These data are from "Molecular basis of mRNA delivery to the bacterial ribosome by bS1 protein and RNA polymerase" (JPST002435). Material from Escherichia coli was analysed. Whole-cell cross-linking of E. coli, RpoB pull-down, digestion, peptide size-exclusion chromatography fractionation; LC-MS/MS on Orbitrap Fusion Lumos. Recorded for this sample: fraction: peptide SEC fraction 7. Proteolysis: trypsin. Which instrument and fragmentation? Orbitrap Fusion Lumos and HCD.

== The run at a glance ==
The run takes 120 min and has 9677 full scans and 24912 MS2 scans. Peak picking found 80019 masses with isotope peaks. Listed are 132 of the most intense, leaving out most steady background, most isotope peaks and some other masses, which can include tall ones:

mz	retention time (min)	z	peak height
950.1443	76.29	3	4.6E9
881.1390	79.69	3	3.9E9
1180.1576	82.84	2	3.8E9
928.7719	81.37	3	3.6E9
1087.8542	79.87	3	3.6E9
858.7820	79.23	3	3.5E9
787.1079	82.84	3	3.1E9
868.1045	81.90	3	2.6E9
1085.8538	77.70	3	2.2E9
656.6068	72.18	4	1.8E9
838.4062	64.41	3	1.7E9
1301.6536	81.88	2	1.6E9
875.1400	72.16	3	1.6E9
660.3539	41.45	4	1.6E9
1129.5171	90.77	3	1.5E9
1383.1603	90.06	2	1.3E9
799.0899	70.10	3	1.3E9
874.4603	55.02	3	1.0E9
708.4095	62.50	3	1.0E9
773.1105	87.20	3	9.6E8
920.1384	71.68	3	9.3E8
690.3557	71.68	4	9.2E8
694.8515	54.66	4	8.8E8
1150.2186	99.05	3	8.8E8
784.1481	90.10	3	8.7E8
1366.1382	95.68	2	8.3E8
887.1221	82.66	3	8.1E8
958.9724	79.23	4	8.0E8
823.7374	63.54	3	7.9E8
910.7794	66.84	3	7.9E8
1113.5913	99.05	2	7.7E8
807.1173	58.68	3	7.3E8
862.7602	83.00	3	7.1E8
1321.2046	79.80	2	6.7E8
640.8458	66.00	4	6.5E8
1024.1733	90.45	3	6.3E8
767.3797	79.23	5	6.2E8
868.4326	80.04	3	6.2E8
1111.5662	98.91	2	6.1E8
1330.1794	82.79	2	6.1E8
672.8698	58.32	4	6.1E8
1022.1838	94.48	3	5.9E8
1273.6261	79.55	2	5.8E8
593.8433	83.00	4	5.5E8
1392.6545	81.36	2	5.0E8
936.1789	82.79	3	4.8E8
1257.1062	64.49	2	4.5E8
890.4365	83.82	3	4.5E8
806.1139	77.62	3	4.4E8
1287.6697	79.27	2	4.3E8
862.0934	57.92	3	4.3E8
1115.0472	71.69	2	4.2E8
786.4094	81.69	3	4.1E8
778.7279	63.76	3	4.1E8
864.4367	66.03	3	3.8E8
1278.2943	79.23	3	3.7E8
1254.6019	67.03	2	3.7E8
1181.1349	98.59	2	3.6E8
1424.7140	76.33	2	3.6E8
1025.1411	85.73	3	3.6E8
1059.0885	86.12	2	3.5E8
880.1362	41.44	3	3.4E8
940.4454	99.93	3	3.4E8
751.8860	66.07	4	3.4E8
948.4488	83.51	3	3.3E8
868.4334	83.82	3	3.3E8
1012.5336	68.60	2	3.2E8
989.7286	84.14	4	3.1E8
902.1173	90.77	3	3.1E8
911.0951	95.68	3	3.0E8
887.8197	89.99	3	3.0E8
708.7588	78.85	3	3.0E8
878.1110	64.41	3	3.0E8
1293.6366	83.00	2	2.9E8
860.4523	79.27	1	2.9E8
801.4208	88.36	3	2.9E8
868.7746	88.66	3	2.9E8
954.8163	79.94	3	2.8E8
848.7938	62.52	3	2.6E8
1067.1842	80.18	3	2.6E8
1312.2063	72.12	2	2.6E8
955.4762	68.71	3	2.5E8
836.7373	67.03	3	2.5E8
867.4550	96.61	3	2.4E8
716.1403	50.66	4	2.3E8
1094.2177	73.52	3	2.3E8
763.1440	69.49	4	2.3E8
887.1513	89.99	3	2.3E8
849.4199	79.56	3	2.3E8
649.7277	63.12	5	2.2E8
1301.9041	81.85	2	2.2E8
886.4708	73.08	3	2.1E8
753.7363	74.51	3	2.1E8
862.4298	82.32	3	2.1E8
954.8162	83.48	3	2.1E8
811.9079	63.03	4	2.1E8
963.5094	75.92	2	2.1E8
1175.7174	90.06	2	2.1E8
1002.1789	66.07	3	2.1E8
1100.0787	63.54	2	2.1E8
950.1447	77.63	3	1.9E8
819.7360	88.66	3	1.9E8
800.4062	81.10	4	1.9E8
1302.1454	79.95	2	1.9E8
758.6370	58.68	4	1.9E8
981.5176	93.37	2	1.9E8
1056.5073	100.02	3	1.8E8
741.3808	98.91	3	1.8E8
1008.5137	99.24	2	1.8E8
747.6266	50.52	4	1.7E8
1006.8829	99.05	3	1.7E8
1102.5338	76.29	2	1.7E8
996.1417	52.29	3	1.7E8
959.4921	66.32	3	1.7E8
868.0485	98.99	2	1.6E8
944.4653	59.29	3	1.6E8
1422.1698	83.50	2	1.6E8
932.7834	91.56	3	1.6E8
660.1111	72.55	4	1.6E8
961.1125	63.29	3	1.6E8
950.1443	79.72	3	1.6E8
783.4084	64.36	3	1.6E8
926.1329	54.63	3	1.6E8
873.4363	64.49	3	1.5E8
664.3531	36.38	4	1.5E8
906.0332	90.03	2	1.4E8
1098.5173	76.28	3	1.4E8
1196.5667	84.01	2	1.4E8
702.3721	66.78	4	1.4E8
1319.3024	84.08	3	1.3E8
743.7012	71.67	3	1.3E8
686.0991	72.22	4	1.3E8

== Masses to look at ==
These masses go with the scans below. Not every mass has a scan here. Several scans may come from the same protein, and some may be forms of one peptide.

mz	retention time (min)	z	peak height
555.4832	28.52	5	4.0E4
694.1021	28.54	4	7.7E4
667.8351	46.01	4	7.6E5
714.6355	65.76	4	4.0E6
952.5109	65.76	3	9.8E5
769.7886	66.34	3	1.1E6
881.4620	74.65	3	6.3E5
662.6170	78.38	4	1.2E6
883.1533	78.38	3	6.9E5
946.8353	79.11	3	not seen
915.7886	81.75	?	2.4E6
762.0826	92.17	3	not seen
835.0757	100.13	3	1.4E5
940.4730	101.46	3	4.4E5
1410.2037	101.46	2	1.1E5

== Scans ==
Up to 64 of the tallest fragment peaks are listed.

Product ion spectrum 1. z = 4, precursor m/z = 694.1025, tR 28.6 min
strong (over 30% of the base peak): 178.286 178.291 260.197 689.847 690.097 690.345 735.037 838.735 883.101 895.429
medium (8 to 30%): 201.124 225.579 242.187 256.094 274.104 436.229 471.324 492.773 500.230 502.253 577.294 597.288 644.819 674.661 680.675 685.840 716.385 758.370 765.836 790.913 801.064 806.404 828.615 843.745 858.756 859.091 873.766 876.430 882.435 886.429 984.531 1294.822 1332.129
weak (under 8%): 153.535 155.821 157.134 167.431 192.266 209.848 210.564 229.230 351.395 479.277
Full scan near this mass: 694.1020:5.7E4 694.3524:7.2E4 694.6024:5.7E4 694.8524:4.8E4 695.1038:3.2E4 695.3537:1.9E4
Peaks accounted for: y(2)+ 260.197 | y(10)++ 597.288 | y(15)++ 895.429 | y(22)+++ 858.756 | y(23)+++ 882.435 | b(7)+ 758.370 | b(8)++ 436.229 | b(9)+ 984.531 | b(9)++ 492.773 | b(14)++ 790.913 | b(18)+++ 680.675 | b(22)+++ 838.735 | b(23)+++ 876.430 | y(2)-H2O+ 242.187 | y(15)-H2O++ 886.429 | prec-NH3++++ 689.847 | int. MRPD 500.230 | prec-NH3++++ isotope 690.097 | prec-NH3++++ 2nd isotope 690.345 | y(22)+++ isotope 859.091
Possible peptides:
#1 KAEGKEDLIPMRPDHGHQMLDDLK | 90%
From: Mannonate dehydratase (uxuA, P24215)

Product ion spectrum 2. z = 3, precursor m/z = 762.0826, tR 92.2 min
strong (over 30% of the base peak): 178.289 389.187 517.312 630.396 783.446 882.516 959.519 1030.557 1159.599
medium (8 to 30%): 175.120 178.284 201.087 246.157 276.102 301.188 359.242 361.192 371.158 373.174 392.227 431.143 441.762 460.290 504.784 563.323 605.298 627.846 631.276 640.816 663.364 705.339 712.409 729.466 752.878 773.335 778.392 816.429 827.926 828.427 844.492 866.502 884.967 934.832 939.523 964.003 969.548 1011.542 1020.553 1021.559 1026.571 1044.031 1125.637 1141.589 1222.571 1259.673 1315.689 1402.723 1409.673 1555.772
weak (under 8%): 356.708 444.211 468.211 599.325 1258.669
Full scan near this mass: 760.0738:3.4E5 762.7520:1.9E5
Peaks accounted for: y(1)+ 175.120 | y(2)+ 246.157 | y(3)+ 359.242 | y(4)+ 460.290 | y(5)+ 517.312 | y(6)+ 630.396 | y(7)+ 729.466 | y(8)+ 844.492 | y(9)+ 959.519 | y(10)+ 1030.557 | y(11)+ 1159.599 | y(12)+ 1258.669 | y(13)+ 1315.689 | y(14)+ 1402.723 | b(3)+ 276.102 | b(4)+ 389.187 | b(6)+ 599.325 | b(7)+ 712.409 | b(8)+ 783.446 | b(9)+ 882.516 | b(10)+ 969.548 | b(11)+ 1026.571 | b(12)+ 1125.637 | b(16)+ 1555.772 | y(11)-H2O+ 1141.589 | y(19)-H2O++ 939.523 | a(4)+ 361.192 | int. EA 201.087 | int. SGVE 373.174 | int. EADD 431.143 | y(12)+ isotope 1259.673
Possible peptides:
#1 AM(+15.99)GLPLLAVSGVEADDVIGTLAR | 99%
From: DNA polymerase I (polA, P00582)

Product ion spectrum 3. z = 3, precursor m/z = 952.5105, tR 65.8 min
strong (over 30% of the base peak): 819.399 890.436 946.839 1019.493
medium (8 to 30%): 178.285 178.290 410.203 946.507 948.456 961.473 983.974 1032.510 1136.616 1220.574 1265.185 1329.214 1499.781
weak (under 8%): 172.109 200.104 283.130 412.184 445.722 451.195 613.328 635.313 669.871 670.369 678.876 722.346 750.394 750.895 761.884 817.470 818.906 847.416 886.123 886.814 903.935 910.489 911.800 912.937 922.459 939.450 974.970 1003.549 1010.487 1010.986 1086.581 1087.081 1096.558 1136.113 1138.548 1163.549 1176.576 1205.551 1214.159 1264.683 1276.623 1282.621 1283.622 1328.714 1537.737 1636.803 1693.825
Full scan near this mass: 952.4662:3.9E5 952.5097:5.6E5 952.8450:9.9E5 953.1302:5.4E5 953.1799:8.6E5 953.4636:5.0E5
Peaks accounted for: y(7)+ 817.470 | y(8)+ 1003.549 | y(13)+ 1499.781 | y(13)++ 750.394 | y(19)++ 1086.581 | y(20)++ 1136.113 | y(22)++ 1214.159 | y(23)++ 1264.683 | y(25)++ 1328.714 | b(2)+ 200.104 | b(14)++ 678.876 | b(5)-NH3+ 412.184 | b(13)-H2O++ 613.328 | b(14)-H2O++ 669.871 | a(2)+ 172.109 | prec-H2O+++ 946.507 | prec-NH3+++ 946.839 | b(14)-H2O++ isotope 670.369 | y(13)++ isotope 750.895 | y(19)++ isotope 1087.081 | y(20)++ isotope 1136.616 | y(23)++ isotope 1265.185
Possible peptides:
#1 QAGATGVVTALHHIPNGEVWSVEEILK | 90%
From: Mannonate dehydratase (uxuA, P24215)

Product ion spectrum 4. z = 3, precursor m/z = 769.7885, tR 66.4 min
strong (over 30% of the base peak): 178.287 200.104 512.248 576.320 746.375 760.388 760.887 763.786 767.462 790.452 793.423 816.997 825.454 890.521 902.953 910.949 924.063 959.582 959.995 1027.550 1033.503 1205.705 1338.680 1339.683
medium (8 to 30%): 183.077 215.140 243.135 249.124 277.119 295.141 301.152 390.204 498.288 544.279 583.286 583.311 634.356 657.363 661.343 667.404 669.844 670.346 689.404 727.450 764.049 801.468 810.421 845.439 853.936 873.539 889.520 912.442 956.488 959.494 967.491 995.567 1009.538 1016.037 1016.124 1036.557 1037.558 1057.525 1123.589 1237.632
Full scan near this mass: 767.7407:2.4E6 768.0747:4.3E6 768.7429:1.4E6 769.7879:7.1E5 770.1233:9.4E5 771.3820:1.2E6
Peaks accounted for: y(9)+ 995.567 | y(9)++ 498.288 | y(11)+ 1205.705 | y(12)++ 667.404 | y(14)++ 767.462 | y(15)++ 816.997 | y(16)++ 873.539 | y(17)++ 924.063 | y(18)++ 959.582 | y(19)++ 1016.124 | b(2)+ 277.119 | b(3)+ 390.204 | b(5)-H2O+ 544.279 | b(6)-H2O+ 657.363 | a(2)+ 249.124 | prec-H2O+++ 763.786
Possible peptides:
#1 EFIATLVSIKPLPGLHLTTTR | 90%
From: Isochorismate synthase MenF (menF, P38051)

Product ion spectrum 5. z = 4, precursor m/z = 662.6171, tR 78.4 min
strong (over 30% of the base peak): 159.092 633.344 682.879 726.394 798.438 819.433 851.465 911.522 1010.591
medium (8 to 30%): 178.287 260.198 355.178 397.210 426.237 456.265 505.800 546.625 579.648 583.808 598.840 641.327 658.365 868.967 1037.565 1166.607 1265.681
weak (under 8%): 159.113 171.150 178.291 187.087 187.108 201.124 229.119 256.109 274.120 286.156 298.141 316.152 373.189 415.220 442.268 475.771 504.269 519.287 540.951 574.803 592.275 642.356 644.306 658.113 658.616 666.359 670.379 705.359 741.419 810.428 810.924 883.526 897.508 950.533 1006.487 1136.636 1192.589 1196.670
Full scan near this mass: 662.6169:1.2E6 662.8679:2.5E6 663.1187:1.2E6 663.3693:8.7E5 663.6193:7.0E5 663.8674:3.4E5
Peaks accounted for: y(2)+ 260.198 | y(4)+ 504.269 | y(5)+ 641.327 | y(7)+ 851.465 | y(7)++ 426.237 | y(8)+ 950.533 | y(8)++ 475.771 | y(9)+ 1037.565 | y(9)++ 519.287 | y(10)+ 1166.607 | y(10)++ 583.808 | y(11)+ 1265.681 | y(11)++ 633.344 | y(12)++ 682.879 | y(13)++ 726.394 | y(14)++ 819.433 | y(14)+++ 546.625 | y(15)++ 868.967 | y(15)+++ 579.648 | b(6)+ 670.379 | b(7)+ 741.419 | b(8)+ 798.438 | b(9)+ 911.522 | b(9)++ 456.265 | b(10)+ 1010.591 | b(10)++ 505.800 | b(11)+ 1196.670 | b(11)++ 598.840 | b(12)++ 642.356 | y(10)-H2O++ 574.803 | y(14)-H2O++ 810.428 | y(14)-NH3++ 810.924 | a(9)+ 883.526 | prec-H2O++++ 658.113 | prec-NH3++++ 658.365 | int. SV-CO 159.113 | int. SV 187.108 | int. VE-CO 201.124 | int. VE 229.119 | int. WS-H2O 256.109 | int. WS 274.120 | int. VW 286.156 | int. VES-H2O 298.141 | int. VES 316.152 | int. VWS-H2O 355.178 | int. VWS 373.189 | int. SVVE 415.220 | int. PIHED 592.275 | int. PIHEDI 705.359 | immonium W 159.092 | prec-NH3++++ isotope 658.616
Possible peptides:
#1 KAIIEDAGLVWSVVESVPIHEDIK | 99%
From: Mannonate dehydratase (uxuA, P24215)

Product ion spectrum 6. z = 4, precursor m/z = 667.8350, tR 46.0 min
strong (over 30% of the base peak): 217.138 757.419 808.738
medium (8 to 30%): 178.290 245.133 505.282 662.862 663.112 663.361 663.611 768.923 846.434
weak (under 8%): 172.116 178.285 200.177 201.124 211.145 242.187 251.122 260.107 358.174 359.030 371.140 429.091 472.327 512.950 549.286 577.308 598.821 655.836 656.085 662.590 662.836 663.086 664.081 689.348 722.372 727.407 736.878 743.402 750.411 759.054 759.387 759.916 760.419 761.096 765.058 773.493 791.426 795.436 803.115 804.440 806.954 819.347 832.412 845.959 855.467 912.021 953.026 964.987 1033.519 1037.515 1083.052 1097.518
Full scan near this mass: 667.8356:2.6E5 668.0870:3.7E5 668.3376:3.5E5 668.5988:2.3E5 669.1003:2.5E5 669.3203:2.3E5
Peaks accounted for: y(8)+ 832.412 | y(10)++ 549.286 | y(11)++ 598.821 | y(13)++ 736.878 | y(17)++ 964.987 | y(18)++ 1033.519 | y(18)+++ 689.348 | y(19)++ 1083.052 | y(19)+++ 722.372 | y(20)+++ 765.058 | y(21)+++ 808.738 | y(22)+++ 846.434 | b(2)+ 245.133 | b(9)+ 1097.518 | y(2)-NH3+ 201.124 | a(2)+ 217.138 | int. MQ 260.107
Possible peptides:
#1 MIMQVHDELVFEVHKDDVDAVAK | 99%
From: DNA polymerase I (polA, P00582)

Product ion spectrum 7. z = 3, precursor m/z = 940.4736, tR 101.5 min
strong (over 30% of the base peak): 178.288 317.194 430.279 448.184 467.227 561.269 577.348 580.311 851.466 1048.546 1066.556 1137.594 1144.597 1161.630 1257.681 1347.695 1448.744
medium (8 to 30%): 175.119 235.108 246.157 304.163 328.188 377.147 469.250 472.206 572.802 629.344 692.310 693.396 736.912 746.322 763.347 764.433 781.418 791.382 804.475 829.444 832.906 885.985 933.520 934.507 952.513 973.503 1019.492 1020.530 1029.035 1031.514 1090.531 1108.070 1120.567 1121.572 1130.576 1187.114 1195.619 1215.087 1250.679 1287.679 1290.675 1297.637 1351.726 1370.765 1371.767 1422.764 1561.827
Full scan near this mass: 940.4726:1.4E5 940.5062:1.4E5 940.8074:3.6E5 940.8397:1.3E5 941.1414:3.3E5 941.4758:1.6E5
Peaks accounted for: y(1)+ 175.119 | y(2)+ 304.163 | y(3)+ 467.227 | y(4)+ 580.311 | y(5)+ 693.396 | y(6)+ 764.433 | y(7)+ 851.466 | y(8)+ 952.513 | y(9)+ 1066.556 | y(10)+ 1137.594 | y(11)+ 1250.679 | y(12)+ 1351.726 | y(13)+ 1422.764 | y(19)++ 1029.035 | b(3)+ 377.147 | b(4)+ 448.184 | b(5)+ 561.269 | b(6)+ 692.310 | b(7)+ 763.347 | y(8)-H2O+ 934.507 | y(9)-H2O+ 1048.546 | y(10)-NH3+ 1120.567 | y(19)-NH3++ 1020.530 | b(7)-NH3+ 746.322 | a(2)+ 235.108
Possible peptides:
#1 DFNALMAGETSFLATLANTSALLYER | 99%
From: Free methionine-R-sulfoxide reductase (msrC, P76270)
Probably mixed in: LKDM(+15.99)ALEDVLIITGELDENLFLAAR/3 at m/z 940.17, with y(2)+ 246.157 | y(3)+ 317.194 | y(4)+ 430.279 | y(5)+ 577.348 | y(7)+ 804.475 | y(8)+ 933.520 | b(9)+ 1031.514 | b(10)+ 1144.597 | y(10)+ 1161.630 | b(11)+ 1257.681 | y(11)+ 1290.675 | y(12)+ 1347.695 | b(12)+ 1370.765 | y(13)+ 1448.744 | y(14)+ 1561.827

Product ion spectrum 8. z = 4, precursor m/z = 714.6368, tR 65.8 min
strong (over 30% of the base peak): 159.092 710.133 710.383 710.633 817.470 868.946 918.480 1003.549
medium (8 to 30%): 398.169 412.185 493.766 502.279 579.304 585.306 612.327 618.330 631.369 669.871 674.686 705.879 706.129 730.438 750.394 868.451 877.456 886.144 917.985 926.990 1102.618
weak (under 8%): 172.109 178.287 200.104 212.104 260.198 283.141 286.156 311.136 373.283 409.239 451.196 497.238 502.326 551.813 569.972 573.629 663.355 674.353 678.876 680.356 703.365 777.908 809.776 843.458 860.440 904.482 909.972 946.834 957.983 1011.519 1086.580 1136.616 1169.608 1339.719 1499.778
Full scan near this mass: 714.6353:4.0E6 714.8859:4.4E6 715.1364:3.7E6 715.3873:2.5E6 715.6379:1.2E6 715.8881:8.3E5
The same neutral mass as scan 3, in a different charge state and at about the same time. The peaks in common include that scan's b(2)+, b(14)++, y(7)+, y(8)+, y(13)+, y(13)++ and y(19)++.
Peaks accounted for: y(2)+ 260.198 | y(3)+ 373.283 | y(4)+ 502.326 | y(5)+ 631.369 | y(6)+ 730.438 | y(7)+ 817.470 | y(7)++ 409.239 | y(8)+ 1003.549 | y(8)++ 502.279 | y(9)+ 1102.618 | y(9)++ 551.813 | y(13)+ 1499.778 | y(13)++ 750.394 | y(19)++ 1086.580 | y(22)+++ 809.776 | y(23)+++ 843.458 | y(25)+++ 886.144 | b(2)+ 200.104 | b(7)+ 585.306 | b(14)++ 678.876 | b(18)++ 877.456 | b(19)++ 926.990 | b(19)+++ 618.330 | b(20)+++ 680.356 | y(8)-NH3++ 493.766 | b(4)-NH3+ 311.136 | b(5)-NH3+ 412.185 | b(14)-NH3+ 1339.719 | b(14)-H2O++ 669.871 | b(18)-H2O++ 868.451 | b(18)-NH3++ 868.946 | b(19)-H2O++ 917.985 | b(19)-NH3++ 918.480 | b(20)-NH3++ 1011.519 | a(2)+ 172.109 | prec-H2O++++ 710.133 | prec-NH3++++ 710.383 | int. PN 212.104 | int. VW 286.156 | int. PNGE 398.169 | int. PNGEV 497.238 | immonium W 159.092 | prec-NH3++++ isotope 710.633
Possible peptides:
#1 QAGATGVVTALHHIPNGEVWSVEEILK | 99%
From: Mannonate dehydratase (uxuA, P24215)

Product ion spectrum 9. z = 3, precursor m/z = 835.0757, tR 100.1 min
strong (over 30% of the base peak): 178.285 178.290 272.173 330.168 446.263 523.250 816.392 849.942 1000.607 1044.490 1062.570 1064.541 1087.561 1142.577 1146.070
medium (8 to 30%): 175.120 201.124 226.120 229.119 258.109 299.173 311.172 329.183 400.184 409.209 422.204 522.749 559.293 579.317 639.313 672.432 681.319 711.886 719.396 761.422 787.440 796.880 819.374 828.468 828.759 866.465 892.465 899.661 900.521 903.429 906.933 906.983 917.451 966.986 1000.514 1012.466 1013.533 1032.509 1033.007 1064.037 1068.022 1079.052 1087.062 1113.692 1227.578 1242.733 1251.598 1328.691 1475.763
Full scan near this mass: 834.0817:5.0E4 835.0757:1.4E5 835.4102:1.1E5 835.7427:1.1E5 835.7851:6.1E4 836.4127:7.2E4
Peaks accounted for: y(1)+ 175.120 | y(6)+ 559.293 | y(8)+ 816.392 | y(9)+ 903.429 | y(14)++ 796.880 | y(16)++ 917.451 | y(17)++ 966.986 | y(18)++ 1032.509 | y(19)++ 1068.022 | b(5)-H2O+ 422.204 | y(18)++ isotope 1033.007
Possible peptides:
#1 (-17.03)-QGLSAMVQLLEHYFSEQGAGQAR | 90%
From: Uncharacterized protein YbjD (ybjD, P75828)

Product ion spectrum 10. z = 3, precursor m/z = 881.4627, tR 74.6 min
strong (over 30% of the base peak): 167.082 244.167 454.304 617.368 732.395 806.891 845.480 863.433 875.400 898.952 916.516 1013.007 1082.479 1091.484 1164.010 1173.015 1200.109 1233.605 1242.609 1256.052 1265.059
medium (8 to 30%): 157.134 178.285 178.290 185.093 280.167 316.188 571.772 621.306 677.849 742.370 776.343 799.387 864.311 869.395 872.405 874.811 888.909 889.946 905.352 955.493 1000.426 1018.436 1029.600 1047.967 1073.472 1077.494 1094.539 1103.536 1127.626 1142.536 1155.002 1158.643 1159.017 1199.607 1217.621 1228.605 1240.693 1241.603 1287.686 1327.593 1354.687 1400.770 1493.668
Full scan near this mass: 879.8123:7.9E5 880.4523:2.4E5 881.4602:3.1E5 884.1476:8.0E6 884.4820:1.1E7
Peaks accounted for: y(2)+ 244.167 | y(4)+ 454.304 | y(5)+ 617.368 | y(6)+ 732.395 | y(7)+ 845.480 | y(8)+ 916.516 | y(9)+ 1029.600 | y(10)+ 1158.643 | y(11)+ 1287.686 | y(12)+ 1400.770 | b(12)+ 1142.536 | b(12)++ 571.772 | b(13)+ 1241.603 | b(13)++ 621.306 | b(14)+ 1354.687 | b(14)++ 677.849 | b(15)++ 742.370 | b(16)++ 806.891 | b(17)++ 863.433 | b(18)++ 898.952 | b(19)++ 955.493 | b(20)++ 1013.007 | b(21)++ 1094.539 | b(23)++ 1199.607 | b(18)-H2O++ 889.946 | int. PS-H2O 167.082 | int. PS 185.093 | b(23)++ isotope 1200.109 | b(13)+ isotope 1242.609
Possible peptides:
#1 KTPGGAPSTSEEVLEELALDYPLPK at M+1 | 90%
From: DNA polymerase I (polA, P00582)

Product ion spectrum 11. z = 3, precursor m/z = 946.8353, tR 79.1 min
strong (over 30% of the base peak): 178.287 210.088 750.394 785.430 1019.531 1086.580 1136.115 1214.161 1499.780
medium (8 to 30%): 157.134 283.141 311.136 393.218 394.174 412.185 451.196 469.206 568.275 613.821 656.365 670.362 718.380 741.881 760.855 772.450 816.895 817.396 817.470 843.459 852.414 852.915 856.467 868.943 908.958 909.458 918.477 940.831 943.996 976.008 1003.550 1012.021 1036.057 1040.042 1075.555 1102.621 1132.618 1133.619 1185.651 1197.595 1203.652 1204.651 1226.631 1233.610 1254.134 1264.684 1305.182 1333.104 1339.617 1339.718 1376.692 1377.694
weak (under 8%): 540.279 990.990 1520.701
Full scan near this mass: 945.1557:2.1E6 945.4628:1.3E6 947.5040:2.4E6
Against scan 3, this peptide measures about 17.03 Da lighter. Shared peaks include scan 3's y(7)+, y(8)+, y(13)+, y(13)++, y(19)++, y(20)++, y(22)++ and y(23)++. Moved by the same mass, divided by the ion's charge: that scan's b(14)++ to 670.362.
Peaks accounted for: y(7)+ 817.470 | y(8)+ 1003.550 | y(9)+ 1102.621 | y(13)+ 1499.780 | y(13)++ 750.394 | y(16)++ 943.996 | y(18)++ 1036.057 | y(19)++ 1086.580 | y(20)++ 1136.115 | y(21)++ 1185.651 | y(22)++ 1214.161 | y(23)++ 1264.684 | b(4)+ 311.136 | b(5)+ 412.185 | b(6)+ 469.206 | b(7)+ 568.275 | b(13)+ 1226.631 | b(13)++ 613.821 | b(14)+ 1339.718 | b(14)++ 670.362 | b(18)++ 868.943 | b(19)++ 918.477 | b(24)++ 1233.610 | y(13)-NH3++ 741.881 | b(5)-H2O+ 394.174 | b(6)-H2O+ 451.196 | a(4)+ 283.141 | a(7)+ 540.279 | prec-H2O+++ 940.831
Possible peptides:
#1 (-17.03)-QAGATGVVTALHHIPNGEVWSVEEILK | 99%
From: Mannonate dehydratase (uxuA, P24215)

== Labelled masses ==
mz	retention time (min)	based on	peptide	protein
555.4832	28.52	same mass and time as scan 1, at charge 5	KAEGKEDLIPMRPDHGHQMLDDLK	uxuA
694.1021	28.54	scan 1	KAEGKEDLIPMRPDHGHQMLDDLK	uxuA
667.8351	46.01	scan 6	MIMQVHDELVFEVHKDDVDAVAK	polA
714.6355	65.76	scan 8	QAGATGVVTALHHIPNGEVWSVEEILK	uxuA
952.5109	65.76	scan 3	QAGATGVVTALHHIPNGEVWSVEEILK	uxuA
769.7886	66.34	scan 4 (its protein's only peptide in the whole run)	EFIATLVSIKPLPGLHLTTTR	menF (rests on one peptide)
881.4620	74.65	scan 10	KTPGGAPSTSEEVLEELALDYPLPK at M+1	polA
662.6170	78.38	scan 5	KAIIEDAGLVWSVVESVPIHEDIK	uxuA
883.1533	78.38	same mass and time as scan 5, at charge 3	KAIIEDAGLVWSVVESVPIHEDIK	uxuA
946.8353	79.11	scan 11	(-17.03)-QAGATGVVTALHHIPNGEVWSVEEILK	uxuA
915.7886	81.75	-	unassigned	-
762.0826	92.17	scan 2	AM(+15.99)GLPLLAVSGVEADDVIGTLAR	polA
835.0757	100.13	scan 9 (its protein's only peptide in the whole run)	(-17.03)-QGLSAMVQLLEHYFSEQGAGQAR	ybjD (rests on one peptide)
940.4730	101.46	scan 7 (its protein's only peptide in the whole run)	DFNALMAGETSFLATLANTSALLYER	msrC (rests on one peptide)
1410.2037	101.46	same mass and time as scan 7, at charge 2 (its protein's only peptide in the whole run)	DFNALMAGETSFLATLANTSALLYER	msrC (rests on one peptide)

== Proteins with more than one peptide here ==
- Scans 1, 3, 5, 8 and 11: 3 peptides of Mannonate dehydratase (uxuA, P24215). These scans cover residues 21-47, 49-72 and 338-361 of its 394 residues.
- Scans 2, 6 and 10: 3 peptides of DNA polymerase I (polA, P00582). These scans cover residues 101-123, 601-625 and 876-898 of its 928 residues.